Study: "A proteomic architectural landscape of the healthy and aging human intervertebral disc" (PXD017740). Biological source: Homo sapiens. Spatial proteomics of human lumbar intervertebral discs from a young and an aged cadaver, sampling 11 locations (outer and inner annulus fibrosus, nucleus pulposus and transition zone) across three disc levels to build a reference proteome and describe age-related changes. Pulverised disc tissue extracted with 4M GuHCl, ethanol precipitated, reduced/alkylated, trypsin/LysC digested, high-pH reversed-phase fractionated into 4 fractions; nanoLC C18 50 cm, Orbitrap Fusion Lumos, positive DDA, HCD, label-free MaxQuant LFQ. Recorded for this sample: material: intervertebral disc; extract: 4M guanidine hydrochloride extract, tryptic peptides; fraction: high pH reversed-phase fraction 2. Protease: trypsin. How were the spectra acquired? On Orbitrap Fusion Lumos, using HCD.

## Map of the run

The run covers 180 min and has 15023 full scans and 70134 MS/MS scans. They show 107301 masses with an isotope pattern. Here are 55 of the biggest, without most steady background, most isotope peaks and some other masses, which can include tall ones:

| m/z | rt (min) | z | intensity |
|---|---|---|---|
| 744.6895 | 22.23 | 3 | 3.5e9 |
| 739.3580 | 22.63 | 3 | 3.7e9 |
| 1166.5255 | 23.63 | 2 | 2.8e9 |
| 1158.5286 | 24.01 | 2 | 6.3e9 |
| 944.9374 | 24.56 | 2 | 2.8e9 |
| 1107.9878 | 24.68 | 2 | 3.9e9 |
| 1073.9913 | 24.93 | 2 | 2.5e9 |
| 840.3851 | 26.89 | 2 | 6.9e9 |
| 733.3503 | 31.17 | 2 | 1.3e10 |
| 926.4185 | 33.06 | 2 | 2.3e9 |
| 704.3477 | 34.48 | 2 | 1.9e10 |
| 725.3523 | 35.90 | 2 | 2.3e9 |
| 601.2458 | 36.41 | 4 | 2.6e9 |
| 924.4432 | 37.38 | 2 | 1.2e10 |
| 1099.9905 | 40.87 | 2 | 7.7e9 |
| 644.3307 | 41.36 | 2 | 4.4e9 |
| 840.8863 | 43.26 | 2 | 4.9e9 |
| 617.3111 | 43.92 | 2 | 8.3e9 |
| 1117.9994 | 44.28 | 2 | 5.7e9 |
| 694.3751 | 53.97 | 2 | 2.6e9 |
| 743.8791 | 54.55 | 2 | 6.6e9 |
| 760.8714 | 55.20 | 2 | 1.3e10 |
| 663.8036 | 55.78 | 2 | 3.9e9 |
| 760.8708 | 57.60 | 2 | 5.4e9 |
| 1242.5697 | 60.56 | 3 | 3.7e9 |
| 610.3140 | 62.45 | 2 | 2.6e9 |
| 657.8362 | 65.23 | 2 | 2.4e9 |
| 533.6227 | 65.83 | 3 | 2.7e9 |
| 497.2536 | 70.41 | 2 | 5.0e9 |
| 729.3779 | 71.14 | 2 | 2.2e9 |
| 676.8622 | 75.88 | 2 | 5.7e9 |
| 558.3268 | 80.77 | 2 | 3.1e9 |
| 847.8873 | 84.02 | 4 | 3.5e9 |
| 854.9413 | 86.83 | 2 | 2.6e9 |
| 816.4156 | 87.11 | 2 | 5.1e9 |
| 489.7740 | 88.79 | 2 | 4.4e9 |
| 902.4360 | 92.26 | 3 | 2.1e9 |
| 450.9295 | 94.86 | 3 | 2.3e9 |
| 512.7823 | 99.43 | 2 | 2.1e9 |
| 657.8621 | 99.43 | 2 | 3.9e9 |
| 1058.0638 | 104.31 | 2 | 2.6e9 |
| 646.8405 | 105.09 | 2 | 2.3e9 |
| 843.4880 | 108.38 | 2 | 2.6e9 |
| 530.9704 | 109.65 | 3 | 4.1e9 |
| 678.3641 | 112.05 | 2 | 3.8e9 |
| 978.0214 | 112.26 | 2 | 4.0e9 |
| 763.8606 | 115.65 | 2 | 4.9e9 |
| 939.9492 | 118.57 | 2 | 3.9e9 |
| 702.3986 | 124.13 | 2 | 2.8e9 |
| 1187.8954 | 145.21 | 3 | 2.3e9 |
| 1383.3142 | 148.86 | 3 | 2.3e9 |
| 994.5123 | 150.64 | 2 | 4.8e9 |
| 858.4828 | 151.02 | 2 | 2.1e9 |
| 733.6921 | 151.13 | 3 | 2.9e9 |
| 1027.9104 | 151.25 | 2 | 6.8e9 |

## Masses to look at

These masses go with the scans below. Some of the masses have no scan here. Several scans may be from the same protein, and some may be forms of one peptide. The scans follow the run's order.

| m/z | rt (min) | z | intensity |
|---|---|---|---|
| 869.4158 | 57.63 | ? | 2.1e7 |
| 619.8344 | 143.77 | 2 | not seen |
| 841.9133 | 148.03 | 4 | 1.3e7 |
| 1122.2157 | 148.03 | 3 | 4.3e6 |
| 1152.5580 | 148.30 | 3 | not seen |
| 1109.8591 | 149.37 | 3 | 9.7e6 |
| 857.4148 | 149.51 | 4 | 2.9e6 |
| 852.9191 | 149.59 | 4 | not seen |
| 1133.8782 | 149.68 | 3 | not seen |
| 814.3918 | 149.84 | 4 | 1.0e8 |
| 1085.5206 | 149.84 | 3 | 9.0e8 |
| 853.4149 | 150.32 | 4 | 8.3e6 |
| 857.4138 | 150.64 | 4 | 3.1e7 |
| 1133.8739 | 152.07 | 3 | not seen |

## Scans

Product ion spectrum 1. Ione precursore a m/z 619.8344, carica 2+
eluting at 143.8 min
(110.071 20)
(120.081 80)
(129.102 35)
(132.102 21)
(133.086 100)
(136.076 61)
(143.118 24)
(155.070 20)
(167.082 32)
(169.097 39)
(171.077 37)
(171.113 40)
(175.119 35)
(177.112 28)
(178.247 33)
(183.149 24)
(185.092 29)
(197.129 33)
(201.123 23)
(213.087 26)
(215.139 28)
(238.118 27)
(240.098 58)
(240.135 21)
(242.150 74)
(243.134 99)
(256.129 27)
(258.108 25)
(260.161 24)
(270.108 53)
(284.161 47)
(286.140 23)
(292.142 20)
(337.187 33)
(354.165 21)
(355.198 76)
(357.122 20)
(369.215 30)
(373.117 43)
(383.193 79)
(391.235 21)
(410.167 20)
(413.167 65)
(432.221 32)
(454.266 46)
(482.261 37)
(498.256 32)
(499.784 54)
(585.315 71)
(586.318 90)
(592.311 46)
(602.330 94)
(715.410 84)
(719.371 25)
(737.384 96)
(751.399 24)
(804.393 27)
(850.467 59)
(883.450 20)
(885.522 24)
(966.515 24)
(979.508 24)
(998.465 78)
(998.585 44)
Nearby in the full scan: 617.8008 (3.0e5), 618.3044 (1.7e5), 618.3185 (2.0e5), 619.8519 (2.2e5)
Candidate sequences: {"VPDGLPSALEQL": "99%"}
From: Fibromodulin (FMOD, Q06828)
Identified fragments: 132.102 y1; 197.129 b2; 242.150 y2-18; 243.134 y2-17; 260.161 y2; 284.161 a3; 454.266 a5; 482.261 b5; 719.371 b8-18; 737.384 b8; 850.467 b9; 979.508 b10

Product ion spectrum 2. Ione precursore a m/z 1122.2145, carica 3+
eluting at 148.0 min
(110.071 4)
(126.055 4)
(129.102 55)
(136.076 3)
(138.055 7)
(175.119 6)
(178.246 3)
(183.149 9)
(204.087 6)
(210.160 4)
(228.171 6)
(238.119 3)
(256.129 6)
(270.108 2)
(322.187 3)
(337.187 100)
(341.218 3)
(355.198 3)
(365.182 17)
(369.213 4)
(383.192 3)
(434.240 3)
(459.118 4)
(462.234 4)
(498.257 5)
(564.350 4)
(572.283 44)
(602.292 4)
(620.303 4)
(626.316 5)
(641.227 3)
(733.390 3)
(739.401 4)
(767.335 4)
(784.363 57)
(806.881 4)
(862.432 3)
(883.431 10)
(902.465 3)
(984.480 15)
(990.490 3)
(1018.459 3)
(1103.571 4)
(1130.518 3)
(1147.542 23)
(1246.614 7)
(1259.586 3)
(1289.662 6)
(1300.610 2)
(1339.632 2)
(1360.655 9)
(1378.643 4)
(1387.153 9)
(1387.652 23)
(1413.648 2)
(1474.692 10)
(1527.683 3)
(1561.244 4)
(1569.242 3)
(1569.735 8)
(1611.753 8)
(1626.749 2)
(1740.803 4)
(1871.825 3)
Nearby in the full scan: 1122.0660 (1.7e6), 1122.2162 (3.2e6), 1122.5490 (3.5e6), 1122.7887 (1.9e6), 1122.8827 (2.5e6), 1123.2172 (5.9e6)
Candidate sequences: {"KVPD[Dehydrated]GLPSALEQLYMEHNNVYTVPDSYFR": "85%"}
From: Fibromodulin (FMOD, Q06828)
Identified fragments: 110.071 immonium H; 136.076 immonium Y; 175.119 y1; 210.160 b2-18; 228.171 b2; 238.119 int(PSA-18); 256.129 int(PSA); 322.187 y2; 355.198 int(GLPS); 365.182 int(PD[Dehydrated]GL); 369.213 int(LPSA); 462.234 b5-17; 498.257 int(PSALE); 572.283 y4; 626.316 int(PSALEQ); 767.335 y6-17; 784.363 y6; 883.431 y7; 984.480 y8; 1130.518 y9-17; 1147.542 y9; 1246.614 y10; 1259.586 y20(2+); 1360.655 y11; 1378.643 y23-17(2+); 1387.153 y23(2+); 1387.652 y23(2+) M+1; 1474.692 y12; 1569.242 y27(2+); 1569.735 y27(2+) M+1; 1611.753 y13; 1740.803 y14; 1871.825 y15

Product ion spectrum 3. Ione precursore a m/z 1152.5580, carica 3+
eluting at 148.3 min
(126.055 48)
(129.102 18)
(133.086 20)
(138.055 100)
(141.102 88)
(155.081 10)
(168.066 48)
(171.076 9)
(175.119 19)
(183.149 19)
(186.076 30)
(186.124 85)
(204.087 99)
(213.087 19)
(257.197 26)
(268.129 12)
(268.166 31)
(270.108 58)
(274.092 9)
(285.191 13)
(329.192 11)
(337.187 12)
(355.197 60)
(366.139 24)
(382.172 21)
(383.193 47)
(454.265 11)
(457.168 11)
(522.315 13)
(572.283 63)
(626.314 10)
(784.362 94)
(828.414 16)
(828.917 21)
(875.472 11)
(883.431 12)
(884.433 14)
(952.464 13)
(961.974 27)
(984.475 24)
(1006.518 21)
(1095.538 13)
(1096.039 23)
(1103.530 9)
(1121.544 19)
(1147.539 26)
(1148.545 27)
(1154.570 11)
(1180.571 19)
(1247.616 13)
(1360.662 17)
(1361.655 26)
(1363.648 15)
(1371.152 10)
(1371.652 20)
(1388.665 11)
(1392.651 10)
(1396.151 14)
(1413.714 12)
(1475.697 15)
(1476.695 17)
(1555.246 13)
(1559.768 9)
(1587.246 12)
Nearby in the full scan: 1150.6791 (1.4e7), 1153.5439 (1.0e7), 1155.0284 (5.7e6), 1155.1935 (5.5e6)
Candidate sequences: {"[Carbamidomethyl]-KVPDGLPSALEQLYM[Oxidation]EHNNVYTVPDSYFR": "25%", "K[Carbamidomethyl]VPDGLPSALEQLYM[Oxidation]EHNNVYTVPDSYFR": "5%"}
The doubt is over which residue is modified.
From: Fibromodulin (FMOD, Q06828), if the peptide is right
Identified fragments, assuming the first: 175.119 y1; 186.124 b1; 257.197 a2; 268.166 b2-17; 270.108 int(PDG); 285.191 b2; 355.197 int(GLPS); 383.193 int(PDGL); 572.283 y4; 626.314 int(PSALEQ); 784.362 y6; 883.431 y7; 984.475 y8; 1147.539 y9; 1148.545 y9 M+1; 1360.662 y11; 1361.655 y11 M+1

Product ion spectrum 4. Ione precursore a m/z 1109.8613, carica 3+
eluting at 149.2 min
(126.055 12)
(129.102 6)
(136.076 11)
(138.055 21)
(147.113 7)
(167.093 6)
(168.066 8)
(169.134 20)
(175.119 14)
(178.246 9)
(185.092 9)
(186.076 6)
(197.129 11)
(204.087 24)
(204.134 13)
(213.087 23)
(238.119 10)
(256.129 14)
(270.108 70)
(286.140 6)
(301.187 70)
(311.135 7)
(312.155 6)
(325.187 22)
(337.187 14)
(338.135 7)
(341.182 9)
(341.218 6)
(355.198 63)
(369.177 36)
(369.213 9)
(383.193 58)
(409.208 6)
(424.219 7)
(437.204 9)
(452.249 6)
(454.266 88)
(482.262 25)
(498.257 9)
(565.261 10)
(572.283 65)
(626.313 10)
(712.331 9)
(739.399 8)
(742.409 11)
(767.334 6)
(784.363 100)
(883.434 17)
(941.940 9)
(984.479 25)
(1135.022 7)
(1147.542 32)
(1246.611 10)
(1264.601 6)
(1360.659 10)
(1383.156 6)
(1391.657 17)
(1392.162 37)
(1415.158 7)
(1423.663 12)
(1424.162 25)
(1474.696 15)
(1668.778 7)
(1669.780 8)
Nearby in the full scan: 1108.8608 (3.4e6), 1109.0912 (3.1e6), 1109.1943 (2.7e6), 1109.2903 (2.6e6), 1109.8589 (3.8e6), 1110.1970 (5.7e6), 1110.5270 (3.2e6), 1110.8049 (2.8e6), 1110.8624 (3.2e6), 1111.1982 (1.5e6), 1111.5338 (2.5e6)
Against scan 2, the neutral mass is about 37.06 Da lighter. The peaks in common include scan 2's y4, y6, y7, y8, y9, y10, y11 and y12.
Candidate sequences: {"VPDGLPSALEQLYM[Oxidation]EH[Carbamidomethyl]NNVYTVPDSYFR": "65%", "VPDGLP[Oxidation]SALEQLYMEH[Carbamidomethyl]NNVYTVPDSYFR": "20%"}
The doubt is over which residue is modified.
From: Fibromodulin (FMOD, Q06828)
Identified fragments, assuming the first: 136.076 immonium Y; 169.134 a2; 175.119 y1; 197.129 b2; 238.119 int(PSA-18); 256.129 int(PSA); 270.108 int(PDG); 286.140 int(DGL); 312.155 b3; 341.182 a4; 355.198 int(GLPS); 369.177 b4; 369.213 int(LPSA); 383.193 int(PDGL); 454.266 a5; 482.262 b5; 498.257 int(PSALE); 572.283 y4; 626.313 int(PSALEQ); 767.334 y6-17; 784.363 y6; 883.434 y7; 984.479 y8; 1147.542 y9; 1246.611 y10; 1360.659 y11; 1391.657 y23-64(2+); 1392.162 y23-64(2+) M+1; 1415.158 y23-17(2+); 1423.663 y23(2+); 1424.162 y23(2+) M+1; 1474.696 y12; 1668.778 y13; 1669.780 y13 M+1

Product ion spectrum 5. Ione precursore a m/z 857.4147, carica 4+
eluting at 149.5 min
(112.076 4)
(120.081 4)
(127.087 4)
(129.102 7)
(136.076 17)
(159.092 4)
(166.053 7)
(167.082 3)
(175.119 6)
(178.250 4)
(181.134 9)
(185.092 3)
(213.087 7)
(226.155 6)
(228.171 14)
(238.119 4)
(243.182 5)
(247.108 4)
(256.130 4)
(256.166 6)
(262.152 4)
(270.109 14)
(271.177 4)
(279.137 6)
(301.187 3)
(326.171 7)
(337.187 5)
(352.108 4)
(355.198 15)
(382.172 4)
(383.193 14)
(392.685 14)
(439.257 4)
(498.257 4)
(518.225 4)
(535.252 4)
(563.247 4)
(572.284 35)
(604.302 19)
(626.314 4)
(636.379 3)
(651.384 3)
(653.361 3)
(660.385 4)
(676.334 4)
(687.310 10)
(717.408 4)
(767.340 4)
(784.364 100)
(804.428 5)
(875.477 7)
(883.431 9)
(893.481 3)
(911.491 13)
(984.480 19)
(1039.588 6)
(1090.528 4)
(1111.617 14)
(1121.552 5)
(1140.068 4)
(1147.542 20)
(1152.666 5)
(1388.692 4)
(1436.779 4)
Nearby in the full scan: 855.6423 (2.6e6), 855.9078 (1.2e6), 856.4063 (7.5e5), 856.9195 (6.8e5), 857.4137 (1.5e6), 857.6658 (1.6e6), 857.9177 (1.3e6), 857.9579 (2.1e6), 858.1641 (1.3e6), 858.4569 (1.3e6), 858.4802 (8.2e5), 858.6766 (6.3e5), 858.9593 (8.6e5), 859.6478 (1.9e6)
Candidate sequences: {"K[Formyl]VPDGLPSALEQLYM[Oxidation]EHNNVYTVPDSYFR": "15%", "[Formyl]-KVPDGLPSALEQLYM[Oxidation]EHNNVYTVPDSYFR": "10%", "KVPDGLPS[Formyl]ALEQLYM[Oxidation]EHNNVYTVPDSYFR": "5%"}
The doubt is over which residue is modified.
From: Fibromodulin (FMOD, Q06828), if the peptide is right
Identified fragments, assuming the first: 120.081 immonium F; 129.102 a1; 136.076 immonium Y; 167.082 int(PS-18); 175.119 y1; 185.092 int(PS); 213.087 int(PD); 228.171 a2; 238.119 int(PSA-18); 256.130 int(PSA); 256.166 b2; 270.109 int(PDG); 355.198 int(GLPS); 383.193 int(PDGL); 392.685 y6(2+); 498.257 int(PSALE); 572.284 y4; 626.314 int(PSALEQ); 687.310 y5; 767.340 y6-17; 784.364 y6; 804.428 b8-18; 883.431 y7; 893.481 b9; 984.480 y8; 1147.542 y9

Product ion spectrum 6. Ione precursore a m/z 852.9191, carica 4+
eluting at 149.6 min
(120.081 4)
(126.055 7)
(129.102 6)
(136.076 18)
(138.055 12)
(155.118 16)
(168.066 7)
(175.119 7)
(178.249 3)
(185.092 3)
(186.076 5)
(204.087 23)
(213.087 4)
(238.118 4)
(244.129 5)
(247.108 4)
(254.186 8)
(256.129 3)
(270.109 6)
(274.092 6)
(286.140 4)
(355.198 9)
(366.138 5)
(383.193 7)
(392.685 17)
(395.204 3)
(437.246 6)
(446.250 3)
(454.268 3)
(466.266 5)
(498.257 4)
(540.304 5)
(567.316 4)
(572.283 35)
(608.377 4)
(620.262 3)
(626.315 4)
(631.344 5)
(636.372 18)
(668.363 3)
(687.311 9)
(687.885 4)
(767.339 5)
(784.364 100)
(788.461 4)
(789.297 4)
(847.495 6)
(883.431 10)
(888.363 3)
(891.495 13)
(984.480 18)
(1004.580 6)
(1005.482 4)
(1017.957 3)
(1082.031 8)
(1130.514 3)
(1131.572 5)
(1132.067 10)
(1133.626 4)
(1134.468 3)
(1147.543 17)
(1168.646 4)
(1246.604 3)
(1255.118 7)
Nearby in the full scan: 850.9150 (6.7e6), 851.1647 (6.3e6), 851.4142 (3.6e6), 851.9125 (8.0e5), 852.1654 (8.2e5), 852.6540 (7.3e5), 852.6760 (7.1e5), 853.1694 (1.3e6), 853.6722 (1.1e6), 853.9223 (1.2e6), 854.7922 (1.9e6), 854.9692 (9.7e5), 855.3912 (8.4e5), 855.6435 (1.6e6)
Against scan 2, the neutral mass is about 44.03 Da heavier. Shared peaks include scan 2's y1, y4, y6, y7, y8, y9 and y10.
Candidate sequences: {"[Delta:H(2)C(2)]-KVPDGLPSALEQLYMEHNNVYTVPDSYFR": "85%"}
From: Fibromodulin (FMOD, Q06828)
Identified fragments: 120.081 immonium F; 136.076 immonium Y; 155.118 b1; 175.119 y1; 185.092 int(PS); 213.087 int(PD); 238.118 int(PSA-18); 254.186 b2; 256.129 int(PSA); 270.109 int(PDG); 286.140 int(DGL); 355.198 int(GLPS); 383.193 int(PDGL); 392.685 y6(2+); 437.246 b9-18(2+); 446.250 b9(2+); 466.266 b4; 498.257 int(PSALE); 567.316 b11(2+); 572.283 y4; 608.377 a6; 626.315 int(PSALEQ); 631.344 b12(2+); 636.372 b6; 687.311 y5; 687.885 b13(2+); 767.339 y6-17; 784.364 y6; 883.431 y7; 891.495 b9; 984.480 y8; 1004.580 b10; 1017.957 y16(2+); 1082.031 b19(2+); 1130.514 y9-17; 1131.572 b20(2+); 1132.067 b20(2+) M+1; 1133.626 b11; 1147.543 y9; 1246.604 y10; 1255.118 b22-17(2+)

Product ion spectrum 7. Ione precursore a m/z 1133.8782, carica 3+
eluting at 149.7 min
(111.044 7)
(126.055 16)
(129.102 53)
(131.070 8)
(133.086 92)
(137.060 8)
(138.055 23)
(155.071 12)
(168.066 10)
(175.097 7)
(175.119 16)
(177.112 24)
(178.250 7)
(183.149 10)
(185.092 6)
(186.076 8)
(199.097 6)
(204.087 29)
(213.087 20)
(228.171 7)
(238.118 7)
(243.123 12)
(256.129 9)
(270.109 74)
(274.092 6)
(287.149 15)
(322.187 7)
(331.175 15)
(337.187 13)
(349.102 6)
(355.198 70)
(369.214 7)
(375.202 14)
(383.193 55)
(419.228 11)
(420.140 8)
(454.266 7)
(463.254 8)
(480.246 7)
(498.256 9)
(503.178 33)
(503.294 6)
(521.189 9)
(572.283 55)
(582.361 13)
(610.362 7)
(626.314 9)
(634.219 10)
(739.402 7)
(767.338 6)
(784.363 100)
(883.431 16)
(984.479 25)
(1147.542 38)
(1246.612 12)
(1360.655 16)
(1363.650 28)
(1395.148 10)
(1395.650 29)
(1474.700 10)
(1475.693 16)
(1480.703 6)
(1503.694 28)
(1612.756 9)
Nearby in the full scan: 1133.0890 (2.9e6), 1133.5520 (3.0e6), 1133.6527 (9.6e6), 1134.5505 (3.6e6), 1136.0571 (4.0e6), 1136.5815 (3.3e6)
Compared with scan 6, the neutral mass is about 9.03 Da lighter. Recurring here: that scan's y1, y4, y6, y7, y8, y9 and y10.
Candidate sequences: {"KVPDGLPSALEQLYM[Oxidation]EHN[Deamidated]NVYTVPDSYFR": "85%", "KVPDGLPSALEQ[Deamidated]LYM[Oxidation]EHNNVYTVPDSYFR": "10%"}
The doubt is over which residue is modified.
From: Fibromodulin (FMOD, Q06828)
Identified fragments, assuming the first: 175.119 y1; 228.171 b2; 238.118 int(PSA-18); 256.129 int(PSA); 270.109 int(PDG); 322.187 y2; 355.198 int(GLPS); 369.214 int(LPSA); 383.193 int(PDGL); 463.254 int(VYTV); 480.246 b5-17; 498.256 int(PSALE); 572.283 y4; 582.361 a6; 610.362 b6; 626.314 int(PSALEQ); 767.338 y6-17; 784.363 y6; 883.431 y7; 984.479 y8; 1147.542 y9; 1246.612 y10; 1360.655 y11; 1363.650 y23-64(2+); 1395.650 y23(2+); 1475.693 y12; 1480.703 y25(2+)

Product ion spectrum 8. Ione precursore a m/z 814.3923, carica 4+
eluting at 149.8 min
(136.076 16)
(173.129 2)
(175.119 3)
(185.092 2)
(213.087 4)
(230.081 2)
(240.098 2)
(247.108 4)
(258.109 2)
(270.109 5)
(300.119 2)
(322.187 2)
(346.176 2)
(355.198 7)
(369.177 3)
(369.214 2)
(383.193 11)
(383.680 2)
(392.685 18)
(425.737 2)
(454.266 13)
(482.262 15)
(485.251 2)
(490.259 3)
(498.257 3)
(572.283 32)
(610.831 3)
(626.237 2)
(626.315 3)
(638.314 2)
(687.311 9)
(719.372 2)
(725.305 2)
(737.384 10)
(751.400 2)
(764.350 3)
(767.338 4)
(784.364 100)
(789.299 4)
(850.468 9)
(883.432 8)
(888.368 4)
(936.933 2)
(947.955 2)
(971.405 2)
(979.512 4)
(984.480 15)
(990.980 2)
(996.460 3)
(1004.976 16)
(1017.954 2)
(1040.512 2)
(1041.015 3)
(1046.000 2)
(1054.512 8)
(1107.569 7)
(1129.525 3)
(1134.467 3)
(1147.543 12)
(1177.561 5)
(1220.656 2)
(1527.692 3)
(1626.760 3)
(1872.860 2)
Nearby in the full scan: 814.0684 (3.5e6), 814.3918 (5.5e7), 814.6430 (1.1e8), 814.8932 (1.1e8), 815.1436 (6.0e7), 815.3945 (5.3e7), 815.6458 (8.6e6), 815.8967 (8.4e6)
Against scan 1, the neutral mass is about 2015.89 Da heavier. Recurring here: scan 1's b5, b8, b9 and b10.
Candidate sequences: {"VPDGLPSALEQLYMEHNNVYTVPDSYFR": "95%"}
From: Fibromodulin (FMOD, Q06828)
Identified fragments: 136.076 immonium Y; 175.119 y1; 185.092 int(PS); 213.087 int(PD); 240.098 int(EQ-18); 258.109 int(EQ); 270.109 int(PDG); 300.119 int(PDS); 322.187 y2; 355.198 int(GLPS); 369.177 b4; 369.214 int(LPSA); 383.193 int(PDGL); 383.680 y6-18(2+); 392.685 y6(2+); 454.266 a5; 482.262 b5; 485.251 y3; 498.257 int(PSALE); 572.283 y4; 626.315 int(PSALEQ); 687.311 y5; 719.372 b8-18; 737.384 b8; 767.338 y6-17; 784.364 y6; 850.468 b9; 883.432 y7; 947.955 b17(2+); 979.512 b10; 984.480 y8; 996.460 b18-17(2+); 1004.976 b18(2+); 1017.954 y16(2+); 1046.000 b19-17(2+); 1054.512 b19(2+); 1107.569 b11; 1129.525 y9-18; 1147.543 y9; 1177.561 b21-18(2+); 1220.656 b12; 1626.760 b15-17

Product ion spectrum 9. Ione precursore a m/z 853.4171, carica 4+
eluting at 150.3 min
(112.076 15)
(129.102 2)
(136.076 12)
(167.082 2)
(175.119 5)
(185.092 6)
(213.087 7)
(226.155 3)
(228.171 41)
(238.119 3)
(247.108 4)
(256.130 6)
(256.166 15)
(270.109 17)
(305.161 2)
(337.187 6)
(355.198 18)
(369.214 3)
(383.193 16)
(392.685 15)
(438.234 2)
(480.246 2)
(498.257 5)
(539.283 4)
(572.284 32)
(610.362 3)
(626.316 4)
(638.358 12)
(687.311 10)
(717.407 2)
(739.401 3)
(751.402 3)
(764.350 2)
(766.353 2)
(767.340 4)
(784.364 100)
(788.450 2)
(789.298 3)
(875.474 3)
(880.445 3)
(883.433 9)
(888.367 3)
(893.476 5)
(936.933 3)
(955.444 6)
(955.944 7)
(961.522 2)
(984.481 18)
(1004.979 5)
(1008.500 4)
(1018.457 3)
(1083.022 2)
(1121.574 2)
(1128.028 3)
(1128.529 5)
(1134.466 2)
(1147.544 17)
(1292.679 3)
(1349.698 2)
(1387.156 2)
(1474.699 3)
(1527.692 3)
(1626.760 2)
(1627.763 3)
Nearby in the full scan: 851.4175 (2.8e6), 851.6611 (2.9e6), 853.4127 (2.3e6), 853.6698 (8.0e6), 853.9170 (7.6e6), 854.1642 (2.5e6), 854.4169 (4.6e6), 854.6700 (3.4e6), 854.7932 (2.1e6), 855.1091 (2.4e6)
Candidate sequences: {"K[Formyl]VPDGLPSALEQLYMEHNNVYTVPDSYFR": "15%", "[Formyl]-KVPDGLPSALEQLYMEHNNVYTVPDSYFR": "15%"}
The doubt is over which residue is modified.
From: Fibromodulin (FMOD, Q06828), if the peptide is right
Identified fragments, assuming the first: 129.102 a1; 136.076 immonium Y; 167.082 int(PS-18); 175.119 y1; 185.092 int(PS); 213.087 int(PD); 228.171 a2; 238.119 int(PSA-18); 256.130 int(PSA); 256.166 b2; 270.109 int(PDG); 305.161 y2-17; 355.198 int(GLPS); 369.214 int(LPSA); 383.193 int(PDGL); 392.685 y6(2+); 438.234 b9-18(2+); 480.246 int(PDGLP); 498.257 int(PSALE); 572.284 y4; 626.316 int(PSALEQ); 638.358 b6; 687.311 y5; 766.353 y6-18; 767.340 y6-17; 784.364 y6; 883.433 y7; 893.476 b9; 984.481 y8; 1083.022 b19(2+); 1147.544 y9; 1387.156 y23(2+); 1474.699 y12

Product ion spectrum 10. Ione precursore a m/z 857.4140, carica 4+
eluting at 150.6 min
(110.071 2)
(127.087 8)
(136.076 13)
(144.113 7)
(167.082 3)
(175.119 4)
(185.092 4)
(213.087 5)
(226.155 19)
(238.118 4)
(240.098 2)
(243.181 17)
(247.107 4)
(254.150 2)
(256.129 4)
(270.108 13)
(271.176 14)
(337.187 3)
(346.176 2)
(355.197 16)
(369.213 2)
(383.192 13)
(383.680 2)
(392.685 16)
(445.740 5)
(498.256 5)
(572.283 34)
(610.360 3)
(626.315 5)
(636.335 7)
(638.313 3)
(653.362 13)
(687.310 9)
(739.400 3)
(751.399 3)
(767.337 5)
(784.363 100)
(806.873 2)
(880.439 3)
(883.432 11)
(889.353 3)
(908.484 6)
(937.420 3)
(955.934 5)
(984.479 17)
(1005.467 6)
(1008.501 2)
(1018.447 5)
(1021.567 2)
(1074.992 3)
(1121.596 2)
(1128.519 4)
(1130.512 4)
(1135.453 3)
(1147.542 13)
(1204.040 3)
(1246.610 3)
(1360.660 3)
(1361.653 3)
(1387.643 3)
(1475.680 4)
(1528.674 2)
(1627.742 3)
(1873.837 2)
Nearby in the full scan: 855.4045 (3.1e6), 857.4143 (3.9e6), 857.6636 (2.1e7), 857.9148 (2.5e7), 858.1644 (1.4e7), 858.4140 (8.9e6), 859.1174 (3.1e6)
Candidate sequences: {"[Formyl]-KVP[Oxidation]DGLPSALEQLYMEHNNVYTVPDSYFR": "40%"}
From: Fibromodulin (FMOD, Q06828), if the peptide is right
Identified fragments: 110.071 immonium H; 136.076 immonium Y; 167.082 int(PS-18); 175.119 y1; 185.092 int(PS); 213.087 int(PD); 238.118 int(PSA-18); 256.129 int(PSA); 355.197 int(GLPS); 369.213 b3; 383.192 int(DGLP); 383.680 y6-18(2+); 392.685 y6(2+); 498.256 int(PSALE); 572.283 y4; 626.315 int(PSALEQ); 636.335 b6-18; 687.310 y5; 751.399 b7; 767.337 y6-17; 784.363 y6; 883.432 y7; 984.479 y8; 1130.512 y9-17; 1147.542 y9; 1246.610 y10; 1360.660 y11; 1361.653 b24-18(2+)

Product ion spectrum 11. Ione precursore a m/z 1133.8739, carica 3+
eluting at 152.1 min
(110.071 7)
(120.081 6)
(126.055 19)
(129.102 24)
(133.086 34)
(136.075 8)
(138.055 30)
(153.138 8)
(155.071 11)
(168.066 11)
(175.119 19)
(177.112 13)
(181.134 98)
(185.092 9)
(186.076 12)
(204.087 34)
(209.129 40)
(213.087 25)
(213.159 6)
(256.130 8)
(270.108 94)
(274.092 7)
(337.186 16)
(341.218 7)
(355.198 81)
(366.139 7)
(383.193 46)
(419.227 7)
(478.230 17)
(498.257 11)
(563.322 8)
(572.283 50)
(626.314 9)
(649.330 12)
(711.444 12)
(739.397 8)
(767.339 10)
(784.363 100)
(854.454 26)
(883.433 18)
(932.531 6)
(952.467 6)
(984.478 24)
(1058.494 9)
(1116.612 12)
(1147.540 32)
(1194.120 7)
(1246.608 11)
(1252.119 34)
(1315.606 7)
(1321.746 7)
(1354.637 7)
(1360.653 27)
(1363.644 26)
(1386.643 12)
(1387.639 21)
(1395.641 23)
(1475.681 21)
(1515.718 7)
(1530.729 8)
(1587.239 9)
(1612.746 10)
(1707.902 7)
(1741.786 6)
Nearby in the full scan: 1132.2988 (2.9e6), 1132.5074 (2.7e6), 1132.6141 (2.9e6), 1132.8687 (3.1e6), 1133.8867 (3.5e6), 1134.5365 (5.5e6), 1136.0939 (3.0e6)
The same precursor as scan 7, but 2 min later. Recurring here: scan 7's y6, y7, y8, y9, y10, y11, y12 and y23(2+).
Candidate sequences: {"KVPDGLPSALEQLYM[Oxidation]EHN[Deamidated]NVYTVPDSYFR": "55%", "KVP[Oxidation]DGLPSALEQLYMEHN[Deamidated]NVYTVPDSYFR": "20%", "KVPDGLP[Oxidation]SALEQLYMEHN[Deamidated]NVYTVPDSYFR": "10%"}
The doubt is over which residue is modified.
From: Fibromodulin (FMOD, Q06828)
Identified fragments, assuming the first: 110.071 immonium H; 120.081 immonium F; 136.075 immonium Y; 175.119 y1; 256.130 int(PSA); 270.108 int(PDG); 355.198 int(GLPS); 383.193 int(PDGL); 478.230 int(NVYT); 498.257 int(PSALE); 572.283 y4; 626.314 int(PSALEQ); 767.339 y6-17; 784.363 y6; 883.433 y7; 984.478 y8; 1147.540 y9; 1246.608 y10; 1360.653 y11; 1363.644 y23-64(2+); 1386.643 y23-18(2+); 1395.641 y23(2+); 1475.681 y12; 1530.729 b27-18(2+); 1612.746 y13; 1741.786 y14

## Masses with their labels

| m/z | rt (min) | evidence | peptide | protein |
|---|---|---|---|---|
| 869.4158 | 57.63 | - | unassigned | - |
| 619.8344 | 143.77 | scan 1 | VPDGLPSALEQL | FMOD |
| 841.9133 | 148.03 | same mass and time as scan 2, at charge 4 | KVPD[Dehydrated]GLPSALEQLYMEHNNVYTVPDSYFR | FMOD |
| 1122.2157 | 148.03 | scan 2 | KVPD[Dehydrated]GLPSALEQLYMEHNNVYTVPDSYFR | FMOD |
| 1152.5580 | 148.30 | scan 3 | [Carbamidomethyl]-KVPDGLPSALEQLYM[Oxidation]EHNNVYTVPDSYFR (only a guess) | FMOD, if the peptide is right |
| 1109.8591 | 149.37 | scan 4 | VPDGLPSALEQLYM[Oxidation]EH[Carbamidomethyl]NNVYTVPDSYFR (site uncertain) | FMOD |
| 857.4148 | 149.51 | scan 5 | K[Formyl]VPDGLPSALEQLYM[Oxidation]EHNNVYTVPDSYFR (only a guess) | FMOD, if the peptide is right |
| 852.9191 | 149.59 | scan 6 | [Delta:H(2)C(2)]-KVPDGLPSALEQLYMEHNNVYTVPDSYFR | FMOD |
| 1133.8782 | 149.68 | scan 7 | KVPDGLPSALEQLYM[Oxidation]EHN[Deamidated]NVYTVPDSYFR (site uncertain) | FMOD |
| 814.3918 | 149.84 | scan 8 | VPDGLPSALEQLYMEHNNVYTVPDSYFR | FMOD |
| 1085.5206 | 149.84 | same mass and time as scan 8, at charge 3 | VPDGLPSALEQLYMEHNNVYTVPDSYFR | FMOD |
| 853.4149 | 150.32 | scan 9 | K[Formyl]VPDGLPSALEQLYMEHNNVYTVPDSYFR (only a guess) | FMOD, if the peptide is right |
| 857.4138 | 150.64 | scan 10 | [Formyl]-KVP[Oxidation]DGLPSALEQLYMEHNNVYTVPDSYFR (only a guess) | FMOD, if the peptide is right |
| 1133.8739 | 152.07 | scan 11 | KVPDGLPSALEQLYM[Oxidation]EHN[Deamidated]NVYTVPDSYFR (site uncertain) | FMOD |

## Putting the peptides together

- Scans 1, 2, 4, 6, 7, 8 and 11: 3 peptides of Fibromodulin (FMOD, Q06828). These scans cover residues 237-265 of its 376 residues. Scans 3, 5, 9 and 10 may belong here too.